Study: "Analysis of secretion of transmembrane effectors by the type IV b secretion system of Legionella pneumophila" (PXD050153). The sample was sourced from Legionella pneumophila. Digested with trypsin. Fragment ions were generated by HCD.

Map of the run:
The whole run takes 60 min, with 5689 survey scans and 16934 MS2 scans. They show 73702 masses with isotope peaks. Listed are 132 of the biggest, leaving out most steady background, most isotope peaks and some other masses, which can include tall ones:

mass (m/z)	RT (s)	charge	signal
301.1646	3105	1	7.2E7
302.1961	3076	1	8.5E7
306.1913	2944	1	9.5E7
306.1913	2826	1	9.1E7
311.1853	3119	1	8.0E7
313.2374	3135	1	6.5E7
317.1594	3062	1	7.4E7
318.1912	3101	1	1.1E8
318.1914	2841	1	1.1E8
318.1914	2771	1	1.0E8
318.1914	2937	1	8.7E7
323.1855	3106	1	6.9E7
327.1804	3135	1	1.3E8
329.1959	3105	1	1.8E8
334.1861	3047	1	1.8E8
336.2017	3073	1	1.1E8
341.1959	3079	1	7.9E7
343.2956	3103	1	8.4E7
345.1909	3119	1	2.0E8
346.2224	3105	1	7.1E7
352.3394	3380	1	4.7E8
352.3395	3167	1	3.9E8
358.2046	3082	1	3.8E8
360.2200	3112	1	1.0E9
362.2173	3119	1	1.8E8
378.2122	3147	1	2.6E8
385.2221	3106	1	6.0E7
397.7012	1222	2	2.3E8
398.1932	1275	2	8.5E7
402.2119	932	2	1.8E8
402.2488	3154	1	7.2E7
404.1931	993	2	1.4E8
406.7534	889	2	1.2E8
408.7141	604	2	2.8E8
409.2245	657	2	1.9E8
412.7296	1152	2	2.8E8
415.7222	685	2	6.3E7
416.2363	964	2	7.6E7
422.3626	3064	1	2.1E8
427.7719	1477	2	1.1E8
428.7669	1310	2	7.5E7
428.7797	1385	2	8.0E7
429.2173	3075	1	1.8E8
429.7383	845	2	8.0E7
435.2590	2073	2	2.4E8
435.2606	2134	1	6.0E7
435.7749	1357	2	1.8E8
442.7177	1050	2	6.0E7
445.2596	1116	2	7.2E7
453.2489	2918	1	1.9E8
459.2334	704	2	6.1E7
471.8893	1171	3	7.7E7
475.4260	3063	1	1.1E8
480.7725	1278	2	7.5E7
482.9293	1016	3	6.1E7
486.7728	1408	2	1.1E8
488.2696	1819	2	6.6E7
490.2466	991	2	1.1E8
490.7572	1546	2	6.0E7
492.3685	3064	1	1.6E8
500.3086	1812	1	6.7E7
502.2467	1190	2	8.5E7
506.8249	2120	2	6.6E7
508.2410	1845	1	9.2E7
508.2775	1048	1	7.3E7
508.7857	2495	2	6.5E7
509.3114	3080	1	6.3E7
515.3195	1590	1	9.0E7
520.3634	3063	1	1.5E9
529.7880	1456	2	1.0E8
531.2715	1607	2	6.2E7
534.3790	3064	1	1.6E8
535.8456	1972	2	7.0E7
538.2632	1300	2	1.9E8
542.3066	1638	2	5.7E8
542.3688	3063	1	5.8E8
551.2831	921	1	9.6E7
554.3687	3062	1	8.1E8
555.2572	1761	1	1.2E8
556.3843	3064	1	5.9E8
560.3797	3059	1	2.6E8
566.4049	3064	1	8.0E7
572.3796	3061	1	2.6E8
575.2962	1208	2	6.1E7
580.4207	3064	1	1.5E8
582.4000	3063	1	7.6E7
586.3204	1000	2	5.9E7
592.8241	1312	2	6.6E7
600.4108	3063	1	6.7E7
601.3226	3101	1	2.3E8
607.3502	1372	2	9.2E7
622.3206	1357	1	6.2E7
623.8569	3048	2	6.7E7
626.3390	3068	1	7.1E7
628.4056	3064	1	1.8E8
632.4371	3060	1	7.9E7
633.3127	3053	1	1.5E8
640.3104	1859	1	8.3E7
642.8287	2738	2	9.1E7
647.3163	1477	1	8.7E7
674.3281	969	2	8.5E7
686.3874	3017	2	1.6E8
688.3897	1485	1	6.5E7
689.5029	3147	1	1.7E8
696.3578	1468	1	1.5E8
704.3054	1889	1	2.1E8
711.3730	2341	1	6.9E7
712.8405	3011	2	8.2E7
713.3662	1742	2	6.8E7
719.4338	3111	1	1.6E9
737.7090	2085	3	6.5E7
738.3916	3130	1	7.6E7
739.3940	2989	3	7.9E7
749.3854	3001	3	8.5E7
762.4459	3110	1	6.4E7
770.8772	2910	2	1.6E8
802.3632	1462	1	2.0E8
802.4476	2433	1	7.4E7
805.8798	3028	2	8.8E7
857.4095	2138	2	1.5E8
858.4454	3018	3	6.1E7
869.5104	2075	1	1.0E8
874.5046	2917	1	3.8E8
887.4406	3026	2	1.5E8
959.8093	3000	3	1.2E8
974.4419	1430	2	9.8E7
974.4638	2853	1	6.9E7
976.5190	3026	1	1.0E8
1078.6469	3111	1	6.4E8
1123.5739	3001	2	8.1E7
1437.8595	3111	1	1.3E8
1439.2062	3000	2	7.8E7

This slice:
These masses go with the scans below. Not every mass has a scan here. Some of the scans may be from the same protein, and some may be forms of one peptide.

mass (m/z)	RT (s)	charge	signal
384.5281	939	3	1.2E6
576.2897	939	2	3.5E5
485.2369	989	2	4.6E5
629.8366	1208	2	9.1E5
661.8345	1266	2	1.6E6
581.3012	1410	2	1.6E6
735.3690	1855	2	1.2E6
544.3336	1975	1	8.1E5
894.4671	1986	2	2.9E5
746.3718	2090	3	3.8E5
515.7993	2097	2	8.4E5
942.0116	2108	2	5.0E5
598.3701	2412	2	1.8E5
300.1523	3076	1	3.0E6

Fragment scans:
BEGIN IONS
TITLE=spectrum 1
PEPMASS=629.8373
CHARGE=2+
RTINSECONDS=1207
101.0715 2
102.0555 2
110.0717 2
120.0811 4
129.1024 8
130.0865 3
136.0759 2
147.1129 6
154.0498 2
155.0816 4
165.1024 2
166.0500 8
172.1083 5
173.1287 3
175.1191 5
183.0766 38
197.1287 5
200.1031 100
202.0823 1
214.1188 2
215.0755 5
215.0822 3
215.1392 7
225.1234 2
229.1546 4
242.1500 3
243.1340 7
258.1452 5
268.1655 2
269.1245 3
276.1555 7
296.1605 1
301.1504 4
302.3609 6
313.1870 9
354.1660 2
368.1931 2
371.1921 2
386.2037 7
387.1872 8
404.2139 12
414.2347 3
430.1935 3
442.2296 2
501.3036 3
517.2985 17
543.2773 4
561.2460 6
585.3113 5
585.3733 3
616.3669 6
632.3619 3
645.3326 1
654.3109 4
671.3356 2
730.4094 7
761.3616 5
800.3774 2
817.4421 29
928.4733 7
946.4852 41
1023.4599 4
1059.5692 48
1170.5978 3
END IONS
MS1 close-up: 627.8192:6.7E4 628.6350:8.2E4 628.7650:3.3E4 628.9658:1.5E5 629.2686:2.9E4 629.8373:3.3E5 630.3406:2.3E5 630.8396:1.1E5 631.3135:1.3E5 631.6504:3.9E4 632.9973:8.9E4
Best candidate: AQIESNVLQEK (99%)
What each peak is:
m/z 101.0715: immonium Q
m/z 102.0555: immonium E
m/z 129.1024: y1-H2O
m/z 130.0865: y1-NH3
m/z 147.1129: y1
m/z 172.1083: a2
m/z 183.0766: b2-NH3
m/z 200.1031: b2
m/z 202.0823: int. SN
m/z 214.1188: int. NV
m/z 215.1392: int. IE-CO
m/z 225.1234: int. IE-H2O
m/z 242.1500: int. QI
m/z 243.1340: int. IE
m/z 258.1452: y2-H2O
m/z 276.1555: y2
m/z 296.1605: b3-NH3
m/z 301.1504: int. SNV
m/z 313.1870: b3
m/z 371.1921: int. QIE
m/z 386.2037: y3-H2O
m/z 387.1872: y3-NH3
m/z 404.2139: y3
m/z 414.2347: a4
m/z 430.1935: int. ESNV
m/z 442.2296: b4
m/z 517.2985: y4
m/z 585.3113: y10-H2O^2+
m/z 616.3669: y5
m/z 730.4094: y6
m/z 817.4421: y7
m/z 928.4733: y8-H2O
m/z 946.4852: y8
m/z 1059.5692: y9
m/z 1170.5978: y10-NH3

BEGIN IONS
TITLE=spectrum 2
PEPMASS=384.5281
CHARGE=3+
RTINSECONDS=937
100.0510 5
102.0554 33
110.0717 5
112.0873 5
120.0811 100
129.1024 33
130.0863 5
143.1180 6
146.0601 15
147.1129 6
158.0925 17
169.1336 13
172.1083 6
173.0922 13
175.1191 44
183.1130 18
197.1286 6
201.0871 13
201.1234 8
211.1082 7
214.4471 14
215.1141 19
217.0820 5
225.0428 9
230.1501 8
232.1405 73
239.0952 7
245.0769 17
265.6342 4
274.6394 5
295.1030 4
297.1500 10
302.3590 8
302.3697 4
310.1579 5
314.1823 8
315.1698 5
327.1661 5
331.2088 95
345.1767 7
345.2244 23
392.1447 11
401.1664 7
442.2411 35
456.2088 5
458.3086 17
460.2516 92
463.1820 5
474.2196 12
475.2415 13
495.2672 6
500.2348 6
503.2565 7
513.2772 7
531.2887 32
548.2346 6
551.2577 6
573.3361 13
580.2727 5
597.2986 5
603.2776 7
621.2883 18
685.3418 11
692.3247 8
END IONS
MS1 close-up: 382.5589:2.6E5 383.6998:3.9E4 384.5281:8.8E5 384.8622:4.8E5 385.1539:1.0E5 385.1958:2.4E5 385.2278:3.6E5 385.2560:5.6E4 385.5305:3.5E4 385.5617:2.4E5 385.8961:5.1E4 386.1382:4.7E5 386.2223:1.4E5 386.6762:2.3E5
Best candidate: TKDEFAEVGR (99%)
What each peak is:
m/z 102.0554: immonium E
m/z 112.0873: immonium R-NH3
m/z 120.0811: immonium F
m/z 158.0925: y1-NH3
m/z 173.0922: b3^2+
m/z 175.1191: y1
m/z 201.0871: int. AE
m/z 215.1141: y2-NH3
m/z 217.0820: int. DE-CO
m/z 230.1501: b2
m/z 232.1405: y2
m/z 245.0769: int. DE
m/z 314.1823: y3-NH3
m/z 327.1661: b3-H2O
m/z 331.2088: y3
m/z 345.1767: b3
m/z 392.1447: int. DEF
m/z 442.2411: y4-H2O
m/z 456.2088: b4-H2O
m/z 460.2516: y4
m/z 463.1820: int. DEFA
m/z 474.2196: b4
m/z 513.2772: y5-H2O
m/z 531.2887: y5
m/z 603.2776: b5-H2O
m/z 621.2883: b5
m/z 692.3247: b6

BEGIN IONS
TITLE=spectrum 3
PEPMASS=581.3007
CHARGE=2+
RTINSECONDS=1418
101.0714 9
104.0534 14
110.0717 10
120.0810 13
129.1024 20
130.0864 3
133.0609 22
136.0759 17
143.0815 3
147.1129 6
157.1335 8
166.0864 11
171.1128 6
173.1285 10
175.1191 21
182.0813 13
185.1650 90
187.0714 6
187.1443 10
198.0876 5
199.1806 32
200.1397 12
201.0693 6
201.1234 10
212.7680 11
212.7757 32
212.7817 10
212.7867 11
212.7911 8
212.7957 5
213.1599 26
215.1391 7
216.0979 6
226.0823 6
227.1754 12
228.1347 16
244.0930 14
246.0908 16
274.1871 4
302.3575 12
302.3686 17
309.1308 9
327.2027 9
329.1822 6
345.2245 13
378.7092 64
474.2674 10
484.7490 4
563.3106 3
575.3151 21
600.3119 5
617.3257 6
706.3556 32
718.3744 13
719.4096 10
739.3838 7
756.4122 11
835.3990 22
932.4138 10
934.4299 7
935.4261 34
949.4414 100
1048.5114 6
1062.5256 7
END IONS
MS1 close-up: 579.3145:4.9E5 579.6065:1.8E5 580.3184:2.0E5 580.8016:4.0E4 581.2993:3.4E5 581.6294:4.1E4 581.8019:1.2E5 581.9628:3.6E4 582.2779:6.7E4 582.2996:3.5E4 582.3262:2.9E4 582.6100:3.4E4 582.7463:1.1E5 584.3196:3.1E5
Best candidate: VINEMTEGLR (99%)
What each peak is:
m/z 104.0534: immonium M
m/z 175.1191: y1
m/z 185.1650: a2
m/z 213.1599: b2
m/z 327.2027: b3
m/z 345.2245: y3
m/z 474.2674: y4
m/z 575.3151: y5
m/z 706.3556: y6
m/z 835.3990: y7
m/z 932.4138: y8-NH3
m/z 949.4414: y8
m/z 1062.5256: y9

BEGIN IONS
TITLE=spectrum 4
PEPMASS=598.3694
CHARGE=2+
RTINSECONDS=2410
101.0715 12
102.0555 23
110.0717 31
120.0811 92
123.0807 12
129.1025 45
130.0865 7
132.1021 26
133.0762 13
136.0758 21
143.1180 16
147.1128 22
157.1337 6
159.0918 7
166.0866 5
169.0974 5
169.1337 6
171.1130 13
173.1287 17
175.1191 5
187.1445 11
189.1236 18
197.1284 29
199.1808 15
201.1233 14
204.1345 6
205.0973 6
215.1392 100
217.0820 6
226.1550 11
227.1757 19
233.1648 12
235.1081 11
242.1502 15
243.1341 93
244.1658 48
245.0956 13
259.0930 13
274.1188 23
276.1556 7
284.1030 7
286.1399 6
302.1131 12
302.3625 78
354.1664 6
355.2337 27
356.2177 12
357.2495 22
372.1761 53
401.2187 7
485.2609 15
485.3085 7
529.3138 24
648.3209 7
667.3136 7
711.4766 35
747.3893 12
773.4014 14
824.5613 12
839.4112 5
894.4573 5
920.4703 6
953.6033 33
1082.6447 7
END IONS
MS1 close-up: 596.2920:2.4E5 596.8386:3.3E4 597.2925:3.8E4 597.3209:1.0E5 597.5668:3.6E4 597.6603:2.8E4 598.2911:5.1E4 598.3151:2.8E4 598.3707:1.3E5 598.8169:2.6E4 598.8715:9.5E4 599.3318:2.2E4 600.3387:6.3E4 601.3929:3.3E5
Best candidate: IEEIILQIPK (99%)
What each peak is:
m/z 101.0715: immonium Q
m/z 102.0555: immonium E
m/z 129.1025: y1-H2O
m/z 130.0865: y1-NH3
m/z 147.1128: y1
m/z 215.1392: a2
m/z 226.1550: y2-H2O
m/z 243.1341: b2
m/z 244.1658: y2
m/z 354.1664: b3-H2O
m/z 355.2337: int. ILQ
m/z 356.2177: int. EII
m/z 357.2495: y3
m/z 372.1761: b3
m/z 485.2609: b4
m/z 485.3085: y4
m/z 711.4766: y6
m/z 824.5613: y7
m/z 953.6033: y8
m/z 1082.6447: y9

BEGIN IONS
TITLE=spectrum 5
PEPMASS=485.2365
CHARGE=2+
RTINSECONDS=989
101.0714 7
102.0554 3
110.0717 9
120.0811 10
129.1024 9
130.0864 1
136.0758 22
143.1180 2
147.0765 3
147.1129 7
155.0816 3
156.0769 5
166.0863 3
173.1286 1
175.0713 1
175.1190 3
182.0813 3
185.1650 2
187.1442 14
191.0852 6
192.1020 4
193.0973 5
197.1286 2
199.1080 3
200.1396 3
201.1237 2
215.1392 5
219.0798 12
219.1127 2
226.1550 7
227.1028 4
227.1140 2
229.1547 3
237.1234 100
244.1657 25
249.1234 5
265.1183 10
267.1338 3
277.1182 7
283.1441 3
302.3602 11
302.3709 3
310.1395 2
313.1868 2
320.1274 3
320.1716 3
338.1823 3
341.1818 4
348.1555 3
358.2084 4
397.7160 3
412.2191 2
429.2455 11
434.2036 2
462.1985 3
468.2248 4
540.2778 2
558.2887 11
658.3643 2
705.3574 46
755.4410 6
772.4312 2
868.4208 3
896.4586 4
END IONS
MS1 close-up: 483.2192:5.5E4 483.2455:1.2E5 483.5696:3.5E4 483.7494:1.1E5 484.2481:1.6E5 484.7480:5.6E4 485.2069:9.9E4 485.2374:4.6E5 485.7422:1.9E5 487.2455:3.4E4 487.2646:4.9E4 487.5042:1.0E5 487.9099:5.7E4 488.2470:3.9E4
Best candidate: TYFEANPK (99%)
What each peak is:
m/z 102.0554: immonium E
m/z 120.0811: immonium F
m/z 129.1024: y1-H2O
m/z 130.0864: y1-NH3
m/z 136.0758: immonium Y
m/z 147.1129: y1
m/z 226.1550: y2-H2O
m/z 237.1234: a2
m/z 244.1657: y2
m/z 249.1234: int. FE-CO
m/z 265.1183: b2
m/z 277.1182: int. FE
m/z 341.1818: y3-NH3
m/z 348.1555: int. FEA
m/z 358.2084: y3
m/z 412.2191: y4-NH3
m/z 429.2455: y4
m/z 462.1985: int. FEAN
m/z 540.2778: y5-H2O
m/z 558.2887: y5
m/z 705.3574: y6
m/z 868.4208: y7

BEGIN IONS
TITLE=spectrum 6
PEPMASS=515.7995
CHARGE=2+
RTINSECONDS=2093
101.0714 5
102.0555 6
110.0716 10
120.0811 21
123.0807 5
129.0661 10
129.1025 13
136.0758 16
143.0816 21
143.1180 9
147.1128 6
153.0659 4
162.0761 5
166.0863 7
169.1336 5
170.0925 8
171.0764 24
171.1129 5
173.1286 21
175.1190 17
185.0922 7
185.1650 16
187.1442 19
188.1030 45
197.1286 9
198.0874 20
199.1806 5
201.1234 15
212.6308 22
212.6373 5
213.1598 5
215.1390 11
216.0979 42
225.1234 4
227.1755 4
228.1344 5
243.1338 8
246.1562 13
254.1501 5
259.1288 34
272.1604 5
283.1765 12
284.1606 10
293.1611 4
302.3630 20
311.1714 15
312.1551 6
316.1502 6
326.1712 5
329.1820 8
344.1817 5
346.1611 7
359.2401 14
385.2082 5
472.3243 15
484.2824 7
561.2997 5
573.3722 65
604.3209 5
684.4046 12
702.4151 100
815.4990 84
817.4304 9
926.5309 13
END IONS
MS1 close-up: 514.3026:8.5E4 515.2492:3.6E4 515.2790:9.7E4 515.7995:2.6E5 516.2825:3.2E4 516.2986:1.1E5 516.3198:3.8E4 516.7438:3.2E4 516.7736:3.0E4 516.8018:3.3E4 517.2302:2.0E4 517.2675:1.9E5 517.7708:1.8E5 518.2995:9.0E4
Best candidate: NTLETLLAR (99%)
What each peak is:
m/z 102.0555: immonium E
m/z 175.1190: y1
m/z 187.1442: int. TL-CO
m/z 188.1030: a2
m/z 197.1286: int. TL-H2O
m/z 198.0874: b2-H2O
m/z 199.1806: int. LL-CO
m/z 215.1390: int. TL
m/z 216.0979: b2
m/z 225.1234: int. LE-H2O
m/z 227.1755: int. LL
m/z 243.1338: int. LE
m/z 246.1562: y2
m/z 311.1714: b3-H2O
m/z 312.1551: b3-NH3
m/z 326.1712: int. TLE-H2O
m/z 329.1820: b3
m/z 344.1817: int. TLE
m/z 359.2401: y3
m/z 472.3243: y4
m/z 573.3722: y5
m/z 684.4046: y6-H2O
m/z 702.4151: y6
m/z 815.4990: y7

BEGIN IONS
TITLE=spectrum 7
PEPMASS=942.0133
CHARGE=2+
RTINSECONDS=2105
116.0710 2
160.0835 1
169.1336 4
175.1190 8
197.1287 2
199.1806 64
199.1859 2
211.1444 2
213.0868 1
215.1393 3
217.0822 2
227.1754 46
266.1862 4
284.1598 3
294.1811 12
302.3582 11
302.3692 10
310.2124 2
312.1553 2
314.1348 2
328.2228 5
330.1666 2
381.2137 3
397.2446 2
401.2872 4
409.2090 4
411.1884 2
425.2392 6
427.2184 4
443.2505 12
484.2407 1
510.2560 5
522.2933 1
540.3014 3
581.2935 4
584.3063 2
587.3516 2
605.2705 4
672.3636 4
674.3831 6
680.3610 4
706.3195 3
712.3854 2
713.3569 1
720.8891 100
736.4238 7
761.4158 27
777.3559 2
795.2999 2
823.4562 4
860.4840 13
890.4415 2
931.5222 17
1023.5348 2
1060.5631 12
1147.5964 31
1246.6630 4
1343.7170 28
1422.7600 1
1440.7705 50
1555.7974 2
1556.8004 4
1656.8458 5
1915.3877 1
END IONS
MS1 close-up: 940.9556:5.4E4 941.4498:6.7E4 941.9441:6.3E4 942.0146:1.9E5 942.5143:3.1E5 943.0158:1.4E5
Best candidate: IITDPPVSEAVSSGEIIR (99%)
What each peak is:
m/z 169.1336: int. PV-CO
m/z 175.1190: y1
m/z 197.1287: int. PV
m/z 199.1806: a2
m/z 213.0868: int. DP
m/z 215.1393: int. IT
m/z 217.0822: int. TD
m/z 227.1754: b2
m/z 284.1598: int. PVS
m/z 294.1811: int. PPV
m/z 310.2124: b3-H2O
m/z 312.1553: int. ITD-H2O
m/z 314.1348: int. TDP
m/z 328.2228: b3
m/z 330.1666: int. ITD
m/z 381.2137: int. PPVS
m/z 401.2872: y3
m/z 409.2090: int. DPPV
m/z 411.1884: int. TDPP
m/z 425.2392: b4-H2O
m/z 427.2184: int. ITDP
m/z 443.2505: b4
m/z 484.2407: int. PVSEA
m/z 510.2560: int. PPVSE
m/z 522.2933: b5-H2O
m/z 540.3014: b5
m/z 581.2935: int. PPVSEA
m/z 587.3516: y5
m/z 672.3636: y13^2+
m/z 674.3831: y6
m/z 720.8891: y14^2+
m/z 736.4238: b7
m/z 761.4158: y7
m/z 823.4562: b8
m/z 860.4840: y8
m/z 931.5222: y9
m/z 1023.5348: b10
m/z 1060.5631: y10
m/z 1147.5964: y11
m/z 1246.6630: y12
m/z 1343.7170: y13
m/z 1422.7600: y14-H2O
m/z 1440.7705: y14
m/z 1555.7974: y15
m/z 1656.8458: y16

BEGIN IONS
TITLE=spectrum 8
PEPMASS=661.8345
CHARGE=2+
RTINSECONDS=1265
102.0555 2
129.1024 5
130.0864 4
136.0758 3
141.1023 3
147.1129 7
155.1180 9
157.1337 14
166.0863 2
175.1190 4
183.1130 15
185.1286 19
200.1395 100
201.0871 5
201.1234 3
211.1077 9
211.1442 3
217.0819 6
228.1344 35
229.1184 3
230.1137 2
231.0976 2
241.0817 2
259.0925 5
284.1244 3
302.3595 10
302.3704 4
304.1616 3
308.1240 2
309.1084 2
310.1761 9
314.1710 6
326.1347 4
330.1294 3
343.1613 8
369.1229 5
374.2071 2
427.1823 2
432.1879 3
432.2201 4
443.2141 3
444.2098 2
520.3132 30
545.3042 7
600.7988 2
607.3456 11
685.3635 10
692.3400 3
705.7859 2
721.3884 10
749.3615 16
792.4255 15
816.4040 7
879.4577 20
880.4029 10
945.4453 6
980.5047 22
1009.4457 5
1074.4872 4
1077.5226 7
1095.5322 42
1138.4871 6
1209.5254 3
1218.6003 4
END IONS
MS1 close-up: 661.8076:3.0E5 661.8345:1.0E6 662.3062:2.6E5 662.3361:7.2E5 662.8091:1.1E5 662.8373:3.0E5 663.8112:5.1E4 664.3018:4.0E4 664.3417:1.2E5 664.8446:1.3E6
Best candidate: NLDTSANSPLYK (99%)
What each peak is:
m/z 129.1024: y1-H2O
m/z 130.0864: y1-NH3
m/z 136.0758: immonium Y
m/z 147.1129: y1
m/z 200.1395: a2
m/z 201.1234: int. LD-CO
m/z 211.1077: b2-NH3
m/z 211.1442: int. PL
m/z 217.0819: int. DT
m/z 228.1344: b2
m/z 229.1184: int. LD
m/z 310.1761: y2
m/z 326.1347: b3-NH3
m/z 343.1613: b3
m/z 374.2071: int. PLY
m/z 427.1823: b4-NH3
m/z 444.2098: b4
m/z 520.3132: y4
m/z 607.3456: y5
m/z 721.3884: y6
m/z 792.4255: y7
m/z 879.4577: y8
m/z 980.5047: y9
m/z 1077.5226: y10-H2O
m/z 1095.5322: y10

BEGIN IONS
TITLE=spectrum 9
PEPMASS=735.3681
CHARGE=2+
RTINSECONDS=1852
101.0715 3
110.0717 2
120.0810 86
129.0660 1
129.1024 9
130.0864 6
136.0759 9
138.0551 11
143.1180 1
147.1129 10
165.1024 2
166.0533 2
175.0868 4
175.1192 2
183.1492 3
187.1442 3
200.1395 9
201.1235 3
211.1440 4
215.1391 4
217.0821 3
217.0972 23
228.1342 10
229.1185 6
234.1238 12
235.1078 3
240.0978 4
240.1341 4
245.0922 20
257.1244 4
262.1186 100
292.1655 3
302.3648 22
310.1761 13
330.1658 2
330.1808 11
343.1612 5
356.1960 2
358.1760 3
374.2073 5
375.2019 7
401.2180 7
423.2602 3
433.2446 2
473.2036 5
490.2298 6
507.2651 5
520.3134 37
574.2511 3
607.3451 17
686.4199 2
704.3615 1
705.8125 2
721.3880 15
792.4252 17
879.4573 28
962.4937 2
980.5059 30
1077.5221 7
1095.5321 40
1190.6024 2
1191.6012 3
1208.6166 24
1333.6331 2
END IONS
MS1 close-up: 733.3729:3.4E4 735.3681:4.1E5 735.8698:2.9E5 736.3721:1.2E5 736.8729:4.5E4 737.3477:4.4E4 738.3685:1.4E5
Relative to scan 8, the neutral mass is about 147.07 Da heavier. The peaks in common include scan 8's y2, y4, y5, y6, y7, y8, y9 and y10. Moved by the same mass: that scan's b2 to 375.2019 (b3 here), b3 to 490.2298 (b4 here).
Best candidate: FNLDTSANSPLYK (99%)
What each peak is:
m/z 120.0810: immonium F
m/z 129.1024: y1-H2O
m/z 130.0864: y1-NH3
m/z 136.0759: immonium Y
m/z 147.1129: y1
m/z 183.1492: int. PL-CO
m/z 200.1395: int. NL-CO
m/z 201.1235: int. LD-CO
m/z 211.1440: int. PL
m/z 217.0821: int. DT
m/z 228.1342: int. NL
m/z 229.1185: int. LD
m/z 234.1238: a2
m/z 245.0922: b2-NH3
m/z 262.1186: b2
m/z 292.1655: y2-H2O
m/z 310.1761: y2
m/z 330.1658: int. LDT
m/z 343.1612: int. NLD
m/z 358.1760: b3-NH3
m/z 374.2073: int. PLY
m/z 375.2019: b3
m/z 423.2602: y3
m/z 473.2036: b4-NH3
m/z 490.2298: b4
m/z 520.3134: y4
m/z 574.2511: b5-NH3
m/z 607.3451: y5
m/z 704.3615: y6-NH3
m/z 721.3880: y6
m/z 792.4252: y7
m/z 879.4573: y8
m/z 962.4937: y9-H2O
m/z 980.5059: y9
m/z 1077.5221: y10-H2O
m/z 1095.5321: y10
m/z 1190.6024: y11-H2O
m/z 1191.6012: y11-H2O isotope
m/z 1208.6166: y11

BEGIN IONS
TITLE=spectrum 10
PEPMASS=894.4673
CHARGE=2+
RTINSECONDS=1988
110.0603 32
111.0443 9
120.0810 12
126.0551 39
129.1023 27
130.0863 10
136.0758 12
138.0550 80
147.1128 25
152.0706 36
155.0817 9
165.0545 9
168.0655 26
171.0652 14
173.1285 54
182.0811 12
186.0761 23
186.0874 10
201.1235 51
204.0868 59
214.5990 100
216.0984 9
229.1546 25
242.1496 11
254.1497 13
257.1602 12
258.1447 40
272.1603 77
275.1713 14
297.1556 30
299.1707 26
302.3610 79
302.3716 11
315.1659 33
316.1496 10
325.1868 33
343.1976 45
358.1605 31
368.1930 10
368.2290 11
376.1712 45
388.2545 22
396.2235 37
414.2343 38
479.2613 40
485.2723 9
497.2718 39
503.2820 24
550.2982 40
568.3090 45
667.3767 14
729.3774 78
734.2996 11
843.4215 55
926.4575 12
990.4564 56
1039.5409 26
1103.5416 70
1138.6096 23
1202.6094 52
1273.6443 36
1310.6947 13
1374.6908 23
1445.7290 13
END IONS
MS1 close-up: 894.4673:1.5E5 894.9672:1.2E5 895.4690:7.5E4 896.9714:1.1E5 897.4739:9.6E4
Best candidate: SIAAATAVLM[Oxidation]NPEDIQK (99%)
What each peak is:
m/z 129.1023: y1-H2O
m/z 130.0863: y1-NH3
m/z 147.1128: y1
m/z 173.1285: a2
m/z 201.1235: b2
m/z 242.1496: int. IQ
m/z 254.1497: b3-H2O
m/z 257.1602: y2-H2O
m/z 258.1447: y2-NH3
m/z 272.1603: b3
m/z 275.1713: y2
m/z 315.1659: int. AAAT
m/z 325.1868: b4-H2O
m/z 343.1976: b4
m/z 358.1605: int. EDI
m/z 388.2545: y3
m/z 396.2235: b5-H2O
m/z 414.2343: b5
m/z 485.2723: y4-H2O
m/z 497.2718: b6-H2O
m/z 503.2820: y4
m/z 568.3090: b7-H2O
m/z 667.3767: b8-H2O
m/z 729.3774: y6
m/z 843.4215: y7
m/z 926.4575: y8-CH4SO
m/z 990.4564: y8
m/z 1039.5409: y9-CH4SO
m/z 1103.5416: y9
m/z 1138.6096: y10-CH4SO
m/z 1202.6094: y10
m/z 1273.6443: y11
m/z 1310.6947: y12-CH4SO
m/z 1374.6908: y12
m/z 1445.7290: y13

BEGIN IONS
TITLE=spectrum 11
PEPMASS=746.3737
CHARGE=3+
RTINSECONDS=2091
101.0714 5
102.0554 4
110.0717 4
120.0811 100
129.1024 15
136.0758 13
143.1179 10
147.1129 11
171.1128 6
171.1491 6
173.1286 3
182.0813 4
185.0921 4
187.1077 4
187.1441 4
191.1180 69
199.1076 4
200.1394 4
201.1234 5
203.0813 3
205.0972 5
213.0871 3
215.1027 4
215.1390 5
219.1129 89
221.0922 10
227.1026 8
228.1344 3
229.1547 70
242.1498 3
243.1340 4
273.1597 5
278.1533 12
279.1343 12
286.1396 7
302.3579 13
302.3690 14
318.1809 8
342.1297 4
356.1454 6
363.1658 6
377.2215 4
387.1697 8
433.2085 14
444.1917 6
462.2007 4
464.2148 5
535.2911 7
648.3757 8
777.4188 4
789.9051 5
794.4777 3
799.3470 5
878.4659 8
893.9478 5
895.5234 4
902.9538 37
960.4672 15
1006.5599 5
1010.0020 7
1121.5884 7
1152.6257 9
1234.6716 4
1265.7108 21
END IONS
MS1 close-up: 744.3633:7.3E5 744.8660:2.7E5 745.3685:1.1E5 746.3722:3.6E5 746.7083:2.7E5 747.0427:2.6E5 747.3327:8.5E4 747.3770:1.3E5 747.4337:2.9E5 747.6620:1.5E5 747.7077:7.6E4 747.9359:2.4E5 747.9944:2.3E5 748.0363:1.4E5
Best candidate: FAVDPEENTIDKTELGTVMK (99%)
What each peak is:
m/z 102.0554: immonium E
m/z 120.0811: immonium F
m/z 129.1024: y1-H2O
m/z 143.1179: int. AV-CO
m/z 147.1129: y1
m/z 171.1128: int. AV
m/z 173.1286: int. TV-CO
m/z 185.0921: int. DP-CO
m/z 187.1077: int. VD-CO
m/z 187.1441: int. TI-CO
m/z 191.1180: a2
m/z 199.1076: int. PE-CO
m/z 201.1234: int. TV
m/z 213.0871: int. DP
m/z 215.1027: int. VD
m/z 215.1390: int. TI
m/z 219.1129: b2
m/z 227.1026: int. PE
m/z 243.1340: int. EL
m/z 278.1533: y2
m/z 286.1396: int. AVD
m/z 318.1809: b3
m/z 342.1297: int. DPE
m/z 356.1454: int. PEE
m/z 377.2215: y3
m/z 433.2085: b4
m/z 535.2911: y5
m/z 648.3757: y6
m/z 777.4188: y7
m/z 789.9051: y14^2+
m/z 878.4659: y8
m/z 893.9478: y16-H2O^2+
m/z 902.9538: y16^2+
m/z 960.4672: y17^2+
m/z 1006.5599: y9
m/z 1010.0020: y18^2+
m/z 1121.5884: y10
m/z 1234.6716: y11

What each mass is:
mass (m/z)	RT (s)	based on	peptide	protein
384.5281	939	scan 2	TKDEFAEVGR	ladC
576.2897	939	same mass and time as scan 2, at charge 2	TKDEFAEVGR	ladC
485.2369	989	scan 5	TYFEANPK	Lpg1751 family Dot/Icm T4SS effector (A0AAN5PY42)
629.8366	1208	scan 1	AQIESNVLQEK	Lpg1751 family Dot/Icm T4SS effector (A0AAN5PY42)
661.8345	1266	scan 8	NLDTSANSPLYK	ladC
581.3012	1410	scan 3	VINEMTEGLR	ladC
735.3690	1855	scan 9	FNLDTSANSPLYK	ladC
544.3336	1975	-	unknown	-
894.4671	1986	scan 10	SIAAATAVLM[Oxidation]NPEDIQK	ladC
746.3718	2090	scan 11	FAVDPEENTIDKTELGTVMK	ladC
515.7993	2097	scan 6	NTLETLLAR	Lpg1751 family Dot/Icm T4SS effector (A0AAN5PY42)
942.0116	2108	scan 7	IITDPPVSEAVSSGEIIR	Lpg1751 family Dot/Icm T4SS effector (A0AAN5PY42)
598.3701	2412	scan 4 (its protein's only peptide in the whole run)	IEEIILQIPK	HDOD domain-containing protein (A0AAN5PI22) (rests on one peptide)
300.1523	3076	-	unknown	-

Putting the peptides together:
- Scans 1, 5, 6 and 7: 4 peptides of Lpg1751 family Dot/Icm T4SS effector (JBK99_00925, A0AAN5PY42). These scans cover residues 31-57, 285-295 and 381-388 of its 437 residues.
- Scans 2, 3, 8, 9, 10 and 11: 6 peptides of Adenylate cyclase (ladC, Q8RNM6). These scans cover residues 44-73, 111-130 and 247-266 of its 483 residues.